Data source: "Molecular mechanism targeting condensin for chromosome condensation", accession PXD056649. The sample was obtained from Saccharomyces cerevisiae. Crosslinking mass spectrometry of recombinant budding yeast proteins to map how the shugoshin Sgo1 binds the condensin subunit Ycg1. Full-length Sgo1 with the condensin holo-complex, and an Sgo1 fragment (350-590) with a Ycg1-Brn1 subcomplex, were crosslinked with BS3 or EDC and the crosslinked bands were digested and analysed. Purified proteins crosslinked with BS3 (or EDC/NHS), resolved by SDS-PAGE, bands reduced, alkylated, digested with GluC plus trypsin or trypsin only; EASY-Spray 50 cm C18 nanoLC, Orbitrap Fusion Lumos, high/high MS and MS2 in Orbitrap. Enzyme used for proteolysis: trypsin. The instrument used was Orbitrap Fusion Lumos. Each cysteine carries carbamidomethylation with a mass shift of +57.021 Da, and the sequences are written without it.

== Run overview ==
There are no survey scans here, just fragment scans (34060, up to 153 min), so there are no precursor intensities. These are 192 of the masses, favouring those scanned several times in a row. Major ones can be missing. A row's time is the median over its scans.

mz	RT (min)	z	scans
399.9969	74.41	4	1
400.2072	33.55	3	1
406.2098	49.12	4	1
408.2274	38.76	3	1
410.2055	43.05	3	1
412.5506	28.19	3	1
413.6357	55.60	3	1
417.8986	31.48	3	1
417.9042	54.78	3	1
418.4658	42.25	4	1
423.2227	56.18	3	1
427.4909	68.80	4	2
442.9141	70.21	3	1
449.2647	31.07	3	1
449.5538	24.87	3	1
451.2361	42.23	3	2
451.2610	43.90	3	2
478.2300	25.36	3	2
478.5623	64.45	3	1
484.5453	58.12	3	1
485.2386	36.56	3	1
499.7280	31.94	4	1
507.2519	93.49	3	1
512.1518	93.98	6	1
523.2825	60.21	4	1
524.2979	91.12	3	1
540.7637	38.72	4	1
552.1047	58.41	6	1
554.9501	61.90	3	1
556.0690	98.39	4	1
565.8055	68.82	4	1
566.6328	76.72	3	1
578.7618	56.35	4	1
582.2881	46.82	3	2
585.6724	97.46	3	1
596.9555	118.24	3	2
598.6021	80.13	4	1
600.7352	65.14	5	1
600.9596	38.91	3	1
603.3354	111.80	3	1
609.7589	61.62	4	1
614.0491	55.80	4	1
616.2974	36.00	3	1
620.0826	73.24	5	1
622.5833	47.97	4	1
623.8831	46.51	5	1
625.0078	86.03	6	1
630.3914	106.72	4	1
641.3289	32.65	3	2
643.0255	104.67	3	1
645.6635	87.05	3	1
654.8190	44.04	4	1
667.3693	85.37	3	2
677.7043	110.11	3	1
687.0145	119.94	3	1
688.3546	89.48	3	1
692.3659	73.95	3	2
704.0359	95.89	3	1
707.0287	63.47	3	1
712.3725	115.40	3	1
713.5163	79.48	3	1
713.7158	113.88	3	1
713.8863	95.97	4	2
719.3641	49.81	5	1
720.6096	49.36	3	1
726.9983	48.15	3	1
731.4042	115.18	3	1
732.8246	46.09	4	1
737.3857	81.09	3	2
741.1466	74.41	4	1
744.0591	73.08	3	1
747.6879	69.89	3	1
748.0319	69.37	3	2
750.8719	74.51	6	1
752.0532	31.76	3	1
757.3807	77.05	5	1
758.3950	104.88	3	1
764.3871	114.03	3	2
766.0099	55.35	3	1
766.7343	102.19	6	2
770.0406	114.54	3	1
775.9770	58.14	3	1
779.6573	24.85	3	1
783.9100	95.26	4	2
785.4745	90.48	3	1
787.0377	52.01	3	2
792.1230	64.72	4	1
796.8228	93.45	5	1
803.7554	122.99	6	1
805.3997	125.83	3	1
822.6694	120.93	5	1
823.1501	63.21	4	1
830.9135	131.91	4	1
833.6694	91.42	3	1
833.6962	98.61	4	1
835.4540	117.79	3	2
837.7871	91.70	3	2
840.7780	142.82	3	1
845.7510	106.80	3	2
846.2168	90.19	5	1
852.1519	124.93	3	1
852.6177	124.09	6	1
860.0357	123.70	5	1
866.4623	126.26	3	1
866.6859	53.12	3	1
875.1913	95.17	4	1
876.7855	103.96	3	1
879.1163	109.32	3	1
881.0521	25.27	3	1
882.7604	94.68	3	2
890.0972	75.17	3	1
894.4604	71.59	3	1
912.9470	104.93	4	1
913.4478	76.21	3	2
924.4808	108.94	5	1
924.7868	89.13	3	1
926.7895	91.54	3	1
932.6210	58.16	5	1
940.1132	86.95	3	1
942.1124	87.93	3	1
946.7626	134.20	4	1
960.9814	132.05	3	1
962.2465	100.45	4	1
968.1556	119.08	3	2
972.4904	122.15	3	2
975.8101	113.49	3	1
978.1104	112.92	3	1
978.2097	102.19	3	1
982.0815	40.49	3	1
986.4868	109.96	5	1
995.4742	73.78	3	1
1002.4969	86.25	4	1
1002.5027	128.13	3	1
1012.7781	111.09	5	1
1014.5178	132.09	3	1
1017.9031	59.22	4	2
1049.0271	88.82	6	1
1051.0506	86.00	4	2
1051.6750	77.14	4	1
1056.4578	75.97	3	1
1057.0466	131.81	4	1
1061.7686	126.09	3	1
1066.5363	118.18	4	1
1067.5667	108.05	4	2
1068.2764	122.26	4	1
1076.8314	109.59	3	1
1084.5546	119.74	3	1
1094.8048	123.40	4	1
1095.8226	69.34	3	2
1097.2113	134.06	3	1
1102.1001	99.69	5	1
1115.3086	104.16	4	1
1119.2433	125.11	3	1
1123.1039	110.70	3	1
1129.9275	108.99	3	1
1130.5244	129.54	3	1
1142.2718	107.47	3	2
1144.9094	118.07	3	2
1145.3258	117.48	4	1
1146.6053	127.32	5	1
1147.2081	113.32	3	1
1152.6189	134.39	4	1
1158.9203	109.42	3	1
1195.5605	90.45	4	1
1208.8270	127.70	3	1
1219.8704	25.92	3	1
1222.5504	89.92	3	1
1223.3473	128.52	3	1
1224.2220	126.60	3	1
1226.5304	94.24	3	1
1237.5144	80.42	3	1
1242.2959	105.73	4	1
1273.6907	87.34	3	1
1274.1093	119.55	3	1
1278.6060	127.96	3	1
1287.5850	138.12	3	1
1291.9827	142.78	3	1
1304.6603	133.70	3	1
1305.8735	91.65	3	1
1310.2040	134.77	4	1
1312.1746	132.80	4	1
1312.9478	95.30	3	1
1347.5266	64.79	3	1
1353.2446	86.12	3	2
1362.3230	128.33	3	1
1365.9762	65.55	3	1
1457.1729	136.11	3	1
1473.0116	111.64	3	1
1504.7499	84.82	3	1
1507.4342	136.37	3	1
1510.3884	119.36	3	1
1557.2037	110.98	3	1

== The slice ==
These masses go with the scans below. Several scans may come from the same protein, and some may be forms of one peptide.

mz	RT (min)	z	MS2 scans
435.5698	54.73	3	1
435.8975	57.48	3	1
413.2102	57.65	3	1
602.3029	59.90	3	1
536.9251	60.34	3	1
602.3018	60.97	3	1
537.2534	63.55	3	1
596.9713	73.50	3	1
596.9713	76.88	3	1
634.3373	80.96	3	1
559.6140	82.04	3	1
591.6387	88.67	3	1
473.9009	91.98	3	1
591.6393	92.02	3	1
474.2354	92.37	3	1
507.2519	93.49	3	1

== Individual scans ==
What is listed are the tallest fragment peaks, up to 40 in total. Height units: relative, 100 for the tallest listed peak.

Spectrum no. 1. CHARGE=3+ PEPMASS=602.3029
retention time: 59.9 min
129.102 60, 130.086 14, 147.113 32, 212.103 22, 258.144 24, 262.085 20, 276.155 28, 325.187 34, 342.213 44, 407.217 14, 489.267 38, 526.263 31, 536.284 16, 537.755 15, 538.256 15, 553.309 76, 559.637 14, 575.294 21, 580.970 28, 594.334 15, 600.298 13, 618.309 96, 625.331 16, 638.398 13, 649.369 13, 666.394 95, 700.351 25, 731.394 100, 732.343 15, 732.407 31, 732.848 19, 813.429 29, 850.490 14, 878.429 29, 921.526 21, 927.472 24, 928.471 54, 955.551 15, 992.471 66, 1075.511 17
Ions assigned:
147.11 → y1 +K
276.16 → y2 +E
489.27 → y4 +NV
618.31 → y5 +E
731.39 → y6 +I
878.43 → y7 +M(ox)
992.47 → y8 +N
732.34 → y12^2
342.21 → b3 +KVN
553.31 → b5 +PN
666.39 → b6 +I
813.43 → b7 +M(ox)
407.22 → b7^2
927.47 → b8 +N
537.76 → b9^2 +M(ox)
129.10 → y1-H2O
130.09 → y1-NH3
258.14 → y2-H2O
600.30 → y5-H2O
928.47 → y8-CH4SO
1075.51 → y9-CH4SO
700.35 → y12-CH4SO^2
325.19 → b3-NH3
536.28 → b5-NH3
649.37 → b6-NH3
638.40 → a6
580.97 → parent-CH4SO^3
212.10 → int NP
262.09 → int M(ox)N
538.26 → b9^2 isotope
732.85 → y12^2 isotope
Top candidate: KVNPNIM(ox)NM(ox)IENVEK, 99%
Source protein: Structural maintenance of chromosomes protein 2 (SMC2, P38989)

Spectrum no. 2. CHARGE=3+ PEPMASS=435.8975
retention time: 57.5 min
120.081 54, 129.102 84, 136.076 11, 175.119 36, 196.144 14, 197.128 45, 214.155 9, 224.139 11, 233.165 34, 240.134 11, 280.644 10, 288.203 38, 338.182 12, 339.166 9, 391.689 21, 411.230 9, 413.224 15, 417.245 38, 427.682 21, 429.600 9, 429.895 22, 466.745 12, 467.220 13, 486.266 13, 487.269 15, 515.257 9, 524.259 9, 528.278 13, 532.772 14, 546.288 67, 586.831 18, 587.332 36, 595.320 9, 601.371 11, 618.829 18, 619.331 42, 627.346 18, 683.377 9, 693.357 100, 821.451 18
Ions assigned:
175.12 → y1 +R
288.20 → y2 +L
417.25 → y3 +E
546.29 → y4 +Q(deam)
693.36 → y5 +F
821.45 → y6 +K
411.23 → y6^2
532.77 → y8^2 +NE
528.28 → y4-H2O
466.75 → y7-H2O^2
524.26 → y8-NH3^2
224.14 → b2-H2O
338.18 → b3-H2O
339.17 → b3-NH3
467.22 → b4-H2O
595.32 → b5-H2O
214.16 → a2
429.90 → parent-H2O^3
120.08 → imm F
Top candidate: QLNEKFQ(deam)ELR, 99%
Source protein: Structural maintenance of chromosomes protein 2 (SMC2, P38989)

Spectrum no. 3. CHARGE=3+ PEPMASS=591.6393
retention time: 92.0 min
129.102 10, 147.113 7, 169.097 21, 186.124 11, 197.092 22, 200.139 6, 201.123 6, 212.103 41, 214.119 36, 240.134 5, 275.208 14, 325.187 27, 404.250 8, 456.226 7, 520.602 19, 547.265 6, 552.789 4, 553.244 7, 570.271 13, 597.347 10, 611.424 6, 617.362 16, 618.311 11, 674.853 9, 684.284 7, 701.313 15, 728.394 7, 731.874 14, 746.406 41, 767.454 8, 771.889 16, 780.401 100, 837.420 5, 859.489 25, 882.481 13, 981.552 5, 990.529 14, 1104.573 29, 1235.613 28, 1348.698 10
Ions assigned:
147.11 → y1 +K
275.21 → y2 +K
404.25 → y3 +E
617.36 → y5 +NV
746.41 → y6 +E
859.49 → y7 +I
990.53 → y8 +M
1104.57 → y9 +N
552.79 → y9^2
1235.61 → y10 +M
618.31 → y10^2
1348.70 → y11 +I
674.85 → y11^2
731.87 → y12^2 +N
780.40 → y13^2 +P
520.60 → y13^3
837.42 → y14^2 +N
214.12 → b2 +VN
129.10 → y1-H2O
728.39 → y6-H2O
771.89 → y13-NH3^2
197.09 → b2-NH3
186.12 → a2
212.10 → int NP
325.19 → int PNI
456.23 → int PNIM
570.27 → int PNIMN
701.31 → int PNIMNM
Top candidate: VNPNIMNMIENVEKK, 99%
Source protein: Structural maintenance of chromosomes protein 2 (SMC2, P38989)

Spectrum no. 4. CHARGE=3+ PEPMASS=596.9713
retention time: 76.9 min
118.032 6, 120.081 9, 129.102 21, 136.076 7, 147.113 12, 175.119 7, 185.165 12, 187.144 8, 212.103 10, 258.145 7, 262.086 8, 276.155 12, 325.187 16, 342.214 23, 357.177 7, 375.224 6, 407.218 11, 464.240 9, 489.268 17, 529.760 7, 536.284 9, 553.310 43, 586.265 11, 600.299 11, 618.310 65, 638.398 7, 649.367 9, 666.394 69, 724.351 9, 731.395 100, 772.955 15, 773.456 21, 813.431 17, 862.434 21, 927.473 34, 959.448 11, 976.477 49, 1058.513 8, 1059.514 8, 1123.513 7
Compared with scan 1, this peptide measures about 15.99 Da lighter. Recurring here: scan 1's b7, b7^2, b8, y1, y2, y4, y5 and y6. Moved by the same mass, divided by the ion's charge: scan 1's b9^2 to 529.76, y7 to 862.43, y8 to 976.48, y12^2 to 724.35.
Ions assigned:
147.11 → y1 +K
276.16 → y2 +E
375.22 → y3 +V
489.27 → y4 +N
618.31 → y5 +E
731.40 → y6 +I
862.43 → y7 +M
976.48 → y8 +N
1123.51 → y9 +M(ox)
724.35 → y12^2 +PNI
342.21 → b3 +KVN
553.31 → b5 +PN
666.39 → b6 +I
813.43 → b7 +M(ox)
407.22 → b7^2
927.47 → b8 +N
464.24 → b8^2
1058.51 → b9 +M
529.76 → b9^2
129.10 → y1-H2O
258.15 → y2-H2O
600.30 → y5-H2O
959.45 → y8-NH3
1059.51 → y9-CH4SO
325.19 → b3-NH3
536.28 → b5-NH3
649.37 → b6-NH3
638.40 → a6
212.10 → int NP
262.09 → int M(ox)N
357.18 → int IEN
586.27 → int PNIM(ox)N
Top candidate: KVNPNIM(ox)NMIENVEK, 99%
Source protein: Structural maintenance of chromosomes protein 2 (SMC2, P38989)

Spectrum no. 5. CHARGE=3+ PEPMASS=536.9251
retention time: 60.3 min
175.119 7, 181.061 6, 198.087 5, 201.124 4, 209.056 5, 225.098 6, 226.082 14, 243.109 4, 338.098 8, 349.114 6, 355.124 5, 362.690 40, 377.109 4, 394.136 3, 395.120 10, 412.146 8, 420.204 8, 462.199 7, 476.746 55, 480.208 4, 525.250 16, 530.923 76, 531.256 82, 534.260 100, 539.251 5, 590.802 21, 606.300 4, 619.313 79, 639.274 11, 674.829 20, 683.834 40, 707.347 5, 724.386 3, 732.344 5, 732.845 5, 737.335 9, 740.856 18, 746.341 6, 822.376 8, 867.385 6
Ions assigned:
175.12 → y1 +R
362.69 → y5^2
420.20 → y6^2 +D
476.75 → y7^2 +L
534.26 → y8^2 +D
590.80 → y9^2 +I
619.31 → y10^2 +G
683.83 → y11^2 +E
740.86 → y12^2 +N
243.11 → b2 +QN
606.30 → y4-NH3
707.35 → y5-NH3
822.38 → y6-NH3
525.25 → y8-H2O^2
674.83 → y11-H2O^2
732.34 → y12-NH3^2
225.10 → b2-H2O
226.08 → b2-NH3
355.12 → b3-NH3
412.15 → b4-NH3
639.27 → b6-H2O
867.39 → b8-H2O
530.92 → parent-H2O^3
531.26 → parent-H2O^3 isotope
732.85 → y12-NH3^2 isotope
Top candidate: QNEGIDLDTYRER, 99%
Source protein: Structural maintenance of chromosomes protein 2 (SMC2, P38989)

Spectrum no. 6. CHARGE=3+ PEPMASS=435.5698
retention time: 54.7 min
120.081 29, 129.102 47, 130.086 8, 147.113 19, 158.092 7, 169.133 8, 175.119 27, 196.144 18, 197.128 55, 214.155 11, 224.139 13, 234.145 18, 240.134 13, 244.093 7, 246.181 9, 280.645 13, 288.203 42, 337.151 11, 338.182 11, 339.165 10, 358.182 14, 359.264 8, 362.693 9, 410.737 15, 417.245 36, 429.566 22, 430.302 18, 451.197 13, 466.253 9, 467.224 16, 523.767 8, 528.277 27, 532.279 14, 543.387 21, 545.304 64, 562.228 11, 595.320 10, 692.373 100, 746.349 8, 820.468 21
Compared with scan 2, this peptide measures about 0.98 Da lighter. Recurring here: scan 2's y1, y2 and y3. Moved by the same mass, divided by the ion's charge: that scan's y4 to 545.30, y5 to 692.37, y6 to 820.47, y6^2 to 410.74, y8^2 to 532.28.
Ions assigned:
175.12 → y1 +R
288.20 → y2 +L
417.25 → y3 +E
545.30 → y4 +Q
692.37 → y5 +F
820.47 → y6 +K
410.74 → y6^2
532.28 → y8^2 +NE
158.09 → y1-NH3
528.28 → y4-NH3
466.25 → y7-H2O^2
523.77 → y8-NH3^2
224.14 → b2-H2O
338.18 → b3-H2O
339.17 → b3-NH3
467.22 → b4-H2O
595.32 → b5-H2O
214.16 → a2
429.57 → parent-H2O^3
244.09 → int NE
120.08 → imm F
Top candidate: QLNEKFQELR, 99%
Source protein: Structural maintenance of chromosomes protein 2 (SMC2, P38989)

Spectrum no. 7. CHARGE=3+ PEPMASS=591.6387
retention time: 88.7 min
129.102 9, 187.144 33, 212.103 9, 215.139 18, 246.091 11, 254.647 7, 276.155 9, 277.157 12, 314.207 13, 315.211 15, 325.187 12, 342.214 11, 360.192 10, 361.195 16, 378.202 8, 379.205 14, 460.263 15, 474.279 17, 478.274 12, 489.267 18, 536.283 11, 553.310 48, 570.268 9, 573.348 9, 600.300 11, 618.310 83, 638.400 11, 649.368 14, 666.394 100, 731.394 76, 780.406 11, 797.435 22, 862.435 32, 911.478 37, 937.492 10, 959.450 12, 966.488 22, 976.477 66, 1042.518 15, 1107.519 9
Compared with scan 4, this peptide measures about 16.00 Da lighter. The peaks in common include that scan's b5, b6, y2, y4, y5, y6, y7 and y8. Moved by the same mass: scan 4's b7 to 797.44, b8 to 911.48, b9 to 1042.52, y9 to 1107.52.
Ions assigned:
276.16 → y2 +EK
489.27 → y4 +NV
618.31 → y5 +E
731.39 → y6 +I
862.44 → y7 +M
976.48 → y8 +N
1107.52 → y9 +M
342.21 → b3 +KVN
553.31 → b5 +PN
277.16 → b5^2
666.39 → b6 +I
797.44 → b7 +M
911.48 → b8 +N
1042.52 → b9 +M
129.10 → y1-H2O
600.30 → y5-H2O
959.45 → y8-NH3
325.19 → b3-NH3
536.28 → b5-NH3
649.37 → b6-NH3
780.41 → b7-NH3
638.40 → a6
212.10 → int NP
246.09 → int MN
570.27 → int PNIMN
Top candidate: KVNPNIMNMIENVEK, 99%
Source protein: Structural maintenance of chromosomes protein 2 (SMC2, P38989)

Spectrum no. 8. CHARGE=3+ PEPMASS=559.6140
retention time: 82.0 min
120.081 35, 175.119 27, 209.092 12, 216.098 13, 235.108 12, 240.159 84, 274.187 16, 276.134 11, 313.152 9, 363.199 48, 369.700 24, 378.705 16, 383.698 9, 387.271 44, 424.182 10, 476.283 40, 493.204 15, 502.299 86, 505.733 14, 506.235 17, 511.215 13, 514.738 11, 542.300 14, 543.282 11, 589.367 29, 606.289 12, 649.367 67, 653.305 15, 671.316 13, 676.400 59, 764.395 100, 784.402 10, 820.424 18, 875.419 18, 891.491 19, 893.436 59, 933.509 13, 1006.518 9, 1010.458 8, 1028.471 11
Ions assigned:
175.12 → y1 +R
274.19 → y2 +V
387.27 → y3 +L
502.30 → y4 +D
649.37 → y5 +F
764.40 → y6 +D
893.44 → y7 +E
1006.52 → y8 +L
671.32 → b5
784.40 → b6 +L
1028.47 → b8 +ED
514.74 → b8^2
875.42 → y7-H2O
506.24 → b4-H2O
653.31 → b5-H2O
383.70 → b6-H2O^2
1010.46 → b8-H2O
505.73 → b8-H2O^2
120.08 → imm F
Top candidate: Q(deam)KHEFLEDFDLVR, 95%
Source protein: Structural maintenance of chromosomes protein 2 (SMC2, P38989)

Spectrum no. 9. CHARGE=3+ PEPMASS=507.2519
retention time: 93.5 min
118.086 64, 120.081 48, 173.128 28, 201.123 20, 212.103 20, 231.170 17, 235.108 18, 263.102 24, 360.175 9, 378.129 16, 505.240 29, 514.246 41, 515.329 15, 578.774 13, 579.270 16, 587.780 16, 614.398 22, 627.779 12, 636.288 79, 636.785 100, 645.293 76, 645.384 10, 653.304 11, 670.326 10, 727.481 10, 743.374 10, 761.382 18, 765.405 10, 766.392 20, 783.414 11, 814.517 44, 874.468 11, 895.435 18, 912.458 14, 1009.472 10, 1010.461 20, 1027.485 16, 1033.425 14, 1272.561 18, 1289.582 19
Ions assigned:
118.09 → y1 +V
231.17 → y2 +L
670.33 → b5
783.41 → b6 +L
912.46 → b7 +E
1027.49 → b8 +D
514.25 → b8^2
587.78 → b9^2 +F
1289.58 → b10 +D
645.29 → b10^2
120.08 → b2-H2O^2
653.30 → b5-NH3
765.41 → b6-H2O
766.39 → b6-NH3
895.44 → b7-NH3
1009.47 → b8-H2O
1010.46 → b8-NH3
505.24 → b8-H2O^2
578.77 → b9-H2O^2
579.27 → b9-NH3^2
1272.56 → b10-NH3
636.29 → b10-H2O^2
636.79 → b10-NH3^2
235.11 → int DF-CO
263.10 → int DF
378.13 → int DFD
Top candidate: QKHEFLEDFDLV, 99%
Source protein: Structural maintenance of chromosomes protein 2 (SMC2, P38989)

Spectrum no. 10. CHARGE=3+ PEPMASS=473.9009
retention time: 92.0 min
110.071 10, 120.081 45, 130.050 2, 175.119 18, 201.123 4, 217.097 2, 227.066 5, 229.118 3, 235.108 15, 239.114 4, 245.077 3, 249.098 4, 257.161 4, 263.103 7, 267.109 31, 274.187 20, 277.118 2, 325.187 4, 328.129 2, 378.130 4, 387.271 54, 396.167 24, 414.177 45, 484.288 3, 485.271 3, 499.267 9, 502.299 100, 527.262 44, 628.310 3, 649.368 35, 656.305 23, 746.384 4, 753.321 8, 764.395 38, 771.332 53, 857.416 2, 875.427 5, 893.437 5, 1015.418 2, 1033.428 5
Against scan 8, the neutral mass is about 257.14 Da lighter. The peaks in common include that scan's y1, y2, y3, y4, y5, y6 and y7. Moved by the same mass: scan 8's b5 to 414.18 (b3 here), b6 to 527.26 (b4 here), b8 to 771.33 (b6 here).
Ions assigned:
175.12 → y1 +R
274.19 → y2 +V
387.27 → y3 +L
502.30 → y4 +D
649.37 → y5 +F
325.19 → y5^2
764.40 → y6 +D
893.44 → y7 +E
267.11 → b2 +HE
414.18 → b3 +F
527.26 → b4 +L
656.31 → b5 +E
771.33 → b6 +D
1033.43 → b8 +FD
257.16 → y2-NH3
484.29 → y4-H2O
485.27 → y4-NH3
746.38 → y6-H2O
875.43 → y7-H2O
249.10 → b2-H2O
396.17 → b3-H2O
753.32 → b6-H2O
1015.42 → b8-H2O
239.11 → a2
499.27 → a4
628.31 → a5
201.12 → int DL-CO
227.07 → int ED-H2O
229.12 → int DL
235.11 → int DF-CO
245.08 → int ED
263.10 → int DF
277.12 → int EF
378.13 → int DFD
110.07 → imm H
120.08 → imm F
Top candidate: HEFLEDFDLVR, 99%
Source protein: Structural maintenance of chromosomes protein 2 (SMC2, P38989)

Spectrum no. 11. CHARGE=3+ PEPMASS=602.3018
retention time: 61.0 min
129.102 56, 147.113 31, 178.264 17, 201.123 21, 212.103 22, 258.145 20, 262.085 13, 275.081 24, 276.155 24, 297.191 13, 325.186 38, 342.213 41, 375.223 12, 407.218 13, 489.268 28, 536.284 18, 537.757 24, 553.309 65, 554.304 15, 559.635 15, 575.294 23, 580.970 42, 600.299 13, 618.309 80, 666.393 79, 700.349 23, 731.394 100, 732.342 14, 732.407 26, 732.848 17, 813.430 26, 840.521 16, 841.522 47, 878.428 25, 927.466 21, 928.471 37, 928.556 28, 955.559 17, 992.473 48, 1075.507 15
The same precursor as scan 1. Shared peaks include that scan's y1, y2, y4, y5, y6, y7, y8 and y12^2.
Ions assigned:
147.11 → y1 +K
276.16 → y2 +E
375.22 → y3 +V
489.27 → y4 +N
618.31 → y5 +E
731.39 → y6 +I
878.43 → y7 +M(ox)
992.47 → y8 +N
732.34 → y12^2
342.21 → b3 +KVN
553.31 → b5 +PN
666.39 → b6 +I
813.43 → b7 +M(ox)
407.22 → b7^2
927.47 → b8 +N
537.76 → b9^2 +M(ox)
129.10 → y1-H2O
258.15 → y2-H2O
600.30 → y5-H2O
928.47 → y8-CH4SO
1075.51 → y9-CH4SO
700.35 → y12-CH4SO^2
325.19 → b3-NH3
536.28 → b5-NH3
580.97 → parent-CH4SO^3
212.10 → int NP
262.09 → int M(ox)N
732.85 → y12^2 isotope
Top candidate: KVNPNIM(ox)NM(ox)IENVEK, 99%
Source protein: Structural maintenance of chromosomes protein 2 (SMC2, P38989)

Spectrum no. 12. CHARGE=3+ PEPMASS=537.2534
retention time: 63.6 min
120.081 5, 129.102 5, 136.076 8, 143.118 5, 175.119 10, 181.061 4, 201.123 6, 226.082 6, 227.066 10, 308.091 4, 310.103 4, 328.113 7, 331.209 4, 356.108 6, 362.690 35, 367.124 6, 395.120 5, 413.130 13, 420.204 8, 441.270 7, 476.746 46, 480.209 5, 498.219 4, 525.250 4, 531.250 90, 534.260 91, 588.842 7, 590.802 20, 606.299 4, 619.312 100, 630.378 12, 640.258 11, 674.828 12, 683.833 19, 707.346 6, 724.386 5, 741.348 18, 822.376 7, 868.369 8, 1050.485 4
Compared with scan 5, the neutral mass is about 0.98 Da heavier. Recurring here: scan 5's y1, y5^2, y6^2, y7^2, y8^2, y9^2, y10^2 and y11^2. Shifted by that mass, divided by the ion's charge: that scan's y12^2 to 741.35.
Ions assigned:
175.12 → y1 +R
362.69 → y5^2
420.20 → y6^2 +D
476.75 → y7^2 +L
534.26 → y8^2 +D
590.80 → y9^2 +I
619.31 → y10^2 +G
683.83 → y11^2 +E
741.35 → y12^2 +N(deam)
606.30 → y4-NH3
707.35 → y5-NH3
822.38 → y6-NH3
1050.49 → y8-NH3
525.25 → y8-H2O^2
674.83 → y11-H2O^2
226.08 → b2-H2O
227.07 → b2-NH3
356.11 → b3-NH3
413.13 → b4-NH3
640.26 → b6-H2O
868.37 → b8-H2O
531.25 → parent-H2O^3
136.08 → imm Y
Top candidate: QN(deam)EGIDLDTYRER, 99%
Source protein: Structural maintenance of chromosomes protein 2 (SMC2, P38989)

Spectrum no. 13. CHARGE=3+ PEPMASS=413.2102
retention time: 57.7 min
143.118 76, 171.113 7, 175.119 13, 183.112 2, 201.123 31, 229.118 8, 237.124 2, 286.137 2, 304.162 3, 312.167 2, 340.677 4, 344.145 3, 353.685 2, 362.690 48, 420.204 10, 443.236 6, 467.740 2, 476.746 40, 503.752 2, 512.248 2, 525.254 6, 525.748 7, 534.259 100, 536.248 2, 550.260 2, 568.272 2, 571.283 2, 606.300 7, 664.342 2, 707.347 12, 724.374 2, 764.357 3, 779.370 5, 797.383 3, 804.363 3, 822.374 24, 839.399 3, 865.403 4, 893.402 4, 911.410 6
Compared with scan 5, the neutral mass is about 371.14 Da lighter. Shared peaks include scan 5's y1, y5^2, y6^2, y7^2 and y8^2.
Ions assigned:
175.12 → y1 +R
304.16 → y2 +E
312.17 → y4^2 +YR
724.37 → y5 +T
362.69 → y5^2
839.40 → y6 +D
420.20 → y6^2
476.75 → y7^2 +L
534.26 → y8^2 +D
171.11 → b2 +GI
286.14 → b3 +D
467.74 → b8^2
443.24 → y3-NH3
606.30 → y4-NH3
707.35 → y5-NH3
353.69 → y5-H2O^2
822.37 → y6-NH3
525.25 → y8-H2O^2
525.75 → y8-NH3^2
143.12 → a2
201.12 → int ID-CO
229.12 → int ID
344.15 → int DLD
536.25 → int DTYR
550.26 → int TYRE
Top candidate: GIDLDTYRER, 99%
Source protein: Structural maintenance of chromosomes protein 2 (SMC2, P38989)

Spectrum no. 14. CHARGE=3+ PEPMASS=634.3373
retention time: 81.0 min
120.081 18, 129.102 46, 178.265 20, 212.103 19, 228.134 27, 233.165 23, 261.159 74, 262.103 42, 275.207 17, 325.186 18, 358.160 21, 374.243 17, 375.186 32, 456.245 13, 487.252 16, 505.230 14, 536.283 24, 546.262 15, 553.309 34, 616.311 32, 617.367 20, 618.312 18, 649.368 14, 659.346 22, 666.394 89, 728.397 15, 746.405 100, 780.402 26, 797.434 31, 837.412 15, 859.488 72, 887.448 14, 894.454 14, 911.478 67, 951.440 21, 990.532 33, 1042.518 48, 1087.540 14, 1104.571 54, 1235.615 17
Against scan 3, the neutral mass is about 128.09 Da heavier. The peaks in common include scan 3's y5, y6, y7, y8, y9, y10, y10^2 and y13^2.
Ions assigned:
275.21 → y2 +KK
617.37 → y5 +NVE
746.41 → y6 +E
859.49 → y7 +I
990.53 → y8 +M
1104.57 → y9 +N
1235.62 → y10 +M
618.31 → y10^2
780.40 → y13^2 +PNI
553.31 → b5
666.39 → b6 +I
797.43 → b7 +M
911.48 → b8 +N
456.25 → b8^2
1042.52 → b9 +M
129.10 → y1-H2O
728.40 → y6-H2O
487.25 → y8-NH3^2
1087.54 → y9-NH3
325.19 → b3-NH3
536.28 → b5-NH3
649.37 → b6-NH3
894.45 → b8-NH3
212.10 → int NP
228.13 → int NI
Top candidate: KVNPNIMNMIENVEKK, 99%
Source protein: Structural maintenance of chromosomes protein 2 (SMC2, P38989)

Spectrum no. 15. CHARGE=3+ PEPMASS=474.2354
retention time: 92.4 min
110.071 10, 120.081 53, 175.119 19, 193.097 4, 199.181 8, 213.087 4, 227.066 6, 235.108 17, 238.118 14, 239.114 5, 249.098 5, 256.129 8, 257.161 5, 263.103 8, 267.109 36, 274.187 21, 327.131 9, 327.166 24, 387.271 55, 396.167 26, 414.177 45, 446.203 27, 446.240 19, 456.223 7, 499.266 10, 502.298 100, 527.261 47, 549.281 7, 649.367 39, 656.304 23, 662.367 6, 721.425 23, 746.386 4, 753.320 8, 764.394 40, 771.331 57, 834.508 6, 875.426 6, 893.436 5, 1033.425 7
Ions assigned:
175.12 → y1 +R
274.19 → y2 +V
387.27 → y3 +L
502.30 → y4 +D
649.37 → y5 +F
764.39 → y6 +D
893.44 → y7 +E
267.11 → b2 +HE
414.18 → b3 +F
527.26 → b4 +L
656.30 → b5 +E
771.33 → b6 +D
1033.43 → b8 +FD
257.16 → y2-NH3
746.39 → y6-H2O
875.43 → y7-H2O
249.10 → b2-H2O
396.17 → b3-H2O
753.32 → b6-H2O
239.11 → a2
499.27 → a4
235.11 → int DF-CO
263.10 → int DF
110.07 → imm H
120.08 → imm F
Top candidate: HEFLEDFDLVR isolated at M+1, 99%
Source protein: Structural maintenance of chromosomes protein 2 (SMC2, P38989)

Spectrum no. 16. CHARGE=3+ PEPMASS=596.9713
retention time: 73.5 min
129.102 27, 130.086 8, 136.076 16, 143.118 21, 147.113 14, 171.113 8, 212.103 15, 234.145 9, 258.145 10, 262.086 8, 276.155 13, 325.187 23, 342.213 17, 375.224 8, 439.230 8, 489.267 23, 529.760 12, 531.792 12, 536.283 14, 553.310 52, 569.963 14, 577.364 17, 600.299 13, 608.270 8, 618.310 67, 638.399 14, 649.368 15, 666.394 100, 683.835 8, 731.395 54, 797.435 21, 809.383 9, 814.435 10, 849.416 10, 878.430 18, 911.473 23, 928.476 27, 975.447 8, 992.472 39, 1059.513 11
Same precursor as scan 4, but 3 min earlier. A modification may sit on another residue here, which would move the fragments between the two sites. Shared peaks include that scan's b6, b9^2, y1, y2, y3, y4, y5 and y6.
Ions assigned:
147.11 → y1 +K
276.16 → y2 +E
375.22 → y3 +V
489.27 → y4 +N
618.31 → y5 +E
731.40 → y6 +I
878.43 → y7 +M(ox)
992.47 → y8 +N
342.21 → b3 +KVN
553.31 → b5 +PN
666.39 → b6 +I
797.44 → b7 +M
911.47 → b8 +N
529.76 → b9^2 +M(ox)
129.10 → y1-H2O
130.09 → y1-NH3
258.15 → y2-H2O
600.30 → y5-H2O
814.44 → y7-CH4SO
928.48 → y8-CH4SO
975.45 → y8-NH3
1059.51 → y9-CH4SO
325.19 → b3-NH3
536.28 → b5-NH3
649.37 → b6-NH3
638.40 → a6
212.10 → int NP
262.09 → int NM(ox)
439.23 → int NPNI
Top candidate: KVNPNIMNM(ox)IENVEK, 99%
Source protein: Structural maintenance of chromosomes protein 2 (SMC2, P38989)

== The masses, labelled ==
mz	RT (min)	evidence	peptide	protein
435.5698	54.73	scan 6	QLNEKFQELR	SMC2
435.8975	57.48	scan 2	QLNEKFQ(deam)ELR	SMC2
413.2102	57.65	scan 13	GIDLDTYRER	SMC2
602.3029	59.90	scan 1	KVNPNIM(ox)NM(ox)IENVEK	SMC2
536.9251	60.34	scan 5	QNEGIDLDTYRER	SMC2
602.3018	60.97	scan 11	KVNPNIM(ox)NM(ox)IENVEK	SMC2
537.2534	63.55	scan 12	QN(deam)EGIDLDTYRER	SMC2
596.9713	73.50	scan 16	KVNPNIMNM(ox)IENVEK	SMC2
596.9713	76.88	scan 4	KVNPNIM(ox)NMIENVEK	SMC2
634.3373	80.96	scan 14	KVNPNIMNMIENVEKK	SMC2
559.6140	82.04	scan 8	Q(deam)KHEFLEDFDLVR	SMC2
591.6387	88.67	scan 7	KVNPNIMNMIENVEK	SMC2
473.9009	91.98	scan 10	HEFLEDFDLVR	SMC2
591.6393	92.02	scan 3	VNPNIMNMIENVEKK	SMC2
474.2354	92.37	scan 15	HEFLEDFDLVR isolated at M+1	SMC2
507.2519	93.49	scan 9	QKHEFLEDFDLV	SMC2

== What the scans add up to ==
- Scans 1, 2, 3, 4, 5, 6, 7, 8, 9, 10, 11, 12, 13, 14, 15 and 16: 9 peptides of Structural maintenance of chromosomes protein 2 (SMC2, P38989). These scans cover residues 938-950, 955-967, 970-979 and 981-996 of its 1170 residues.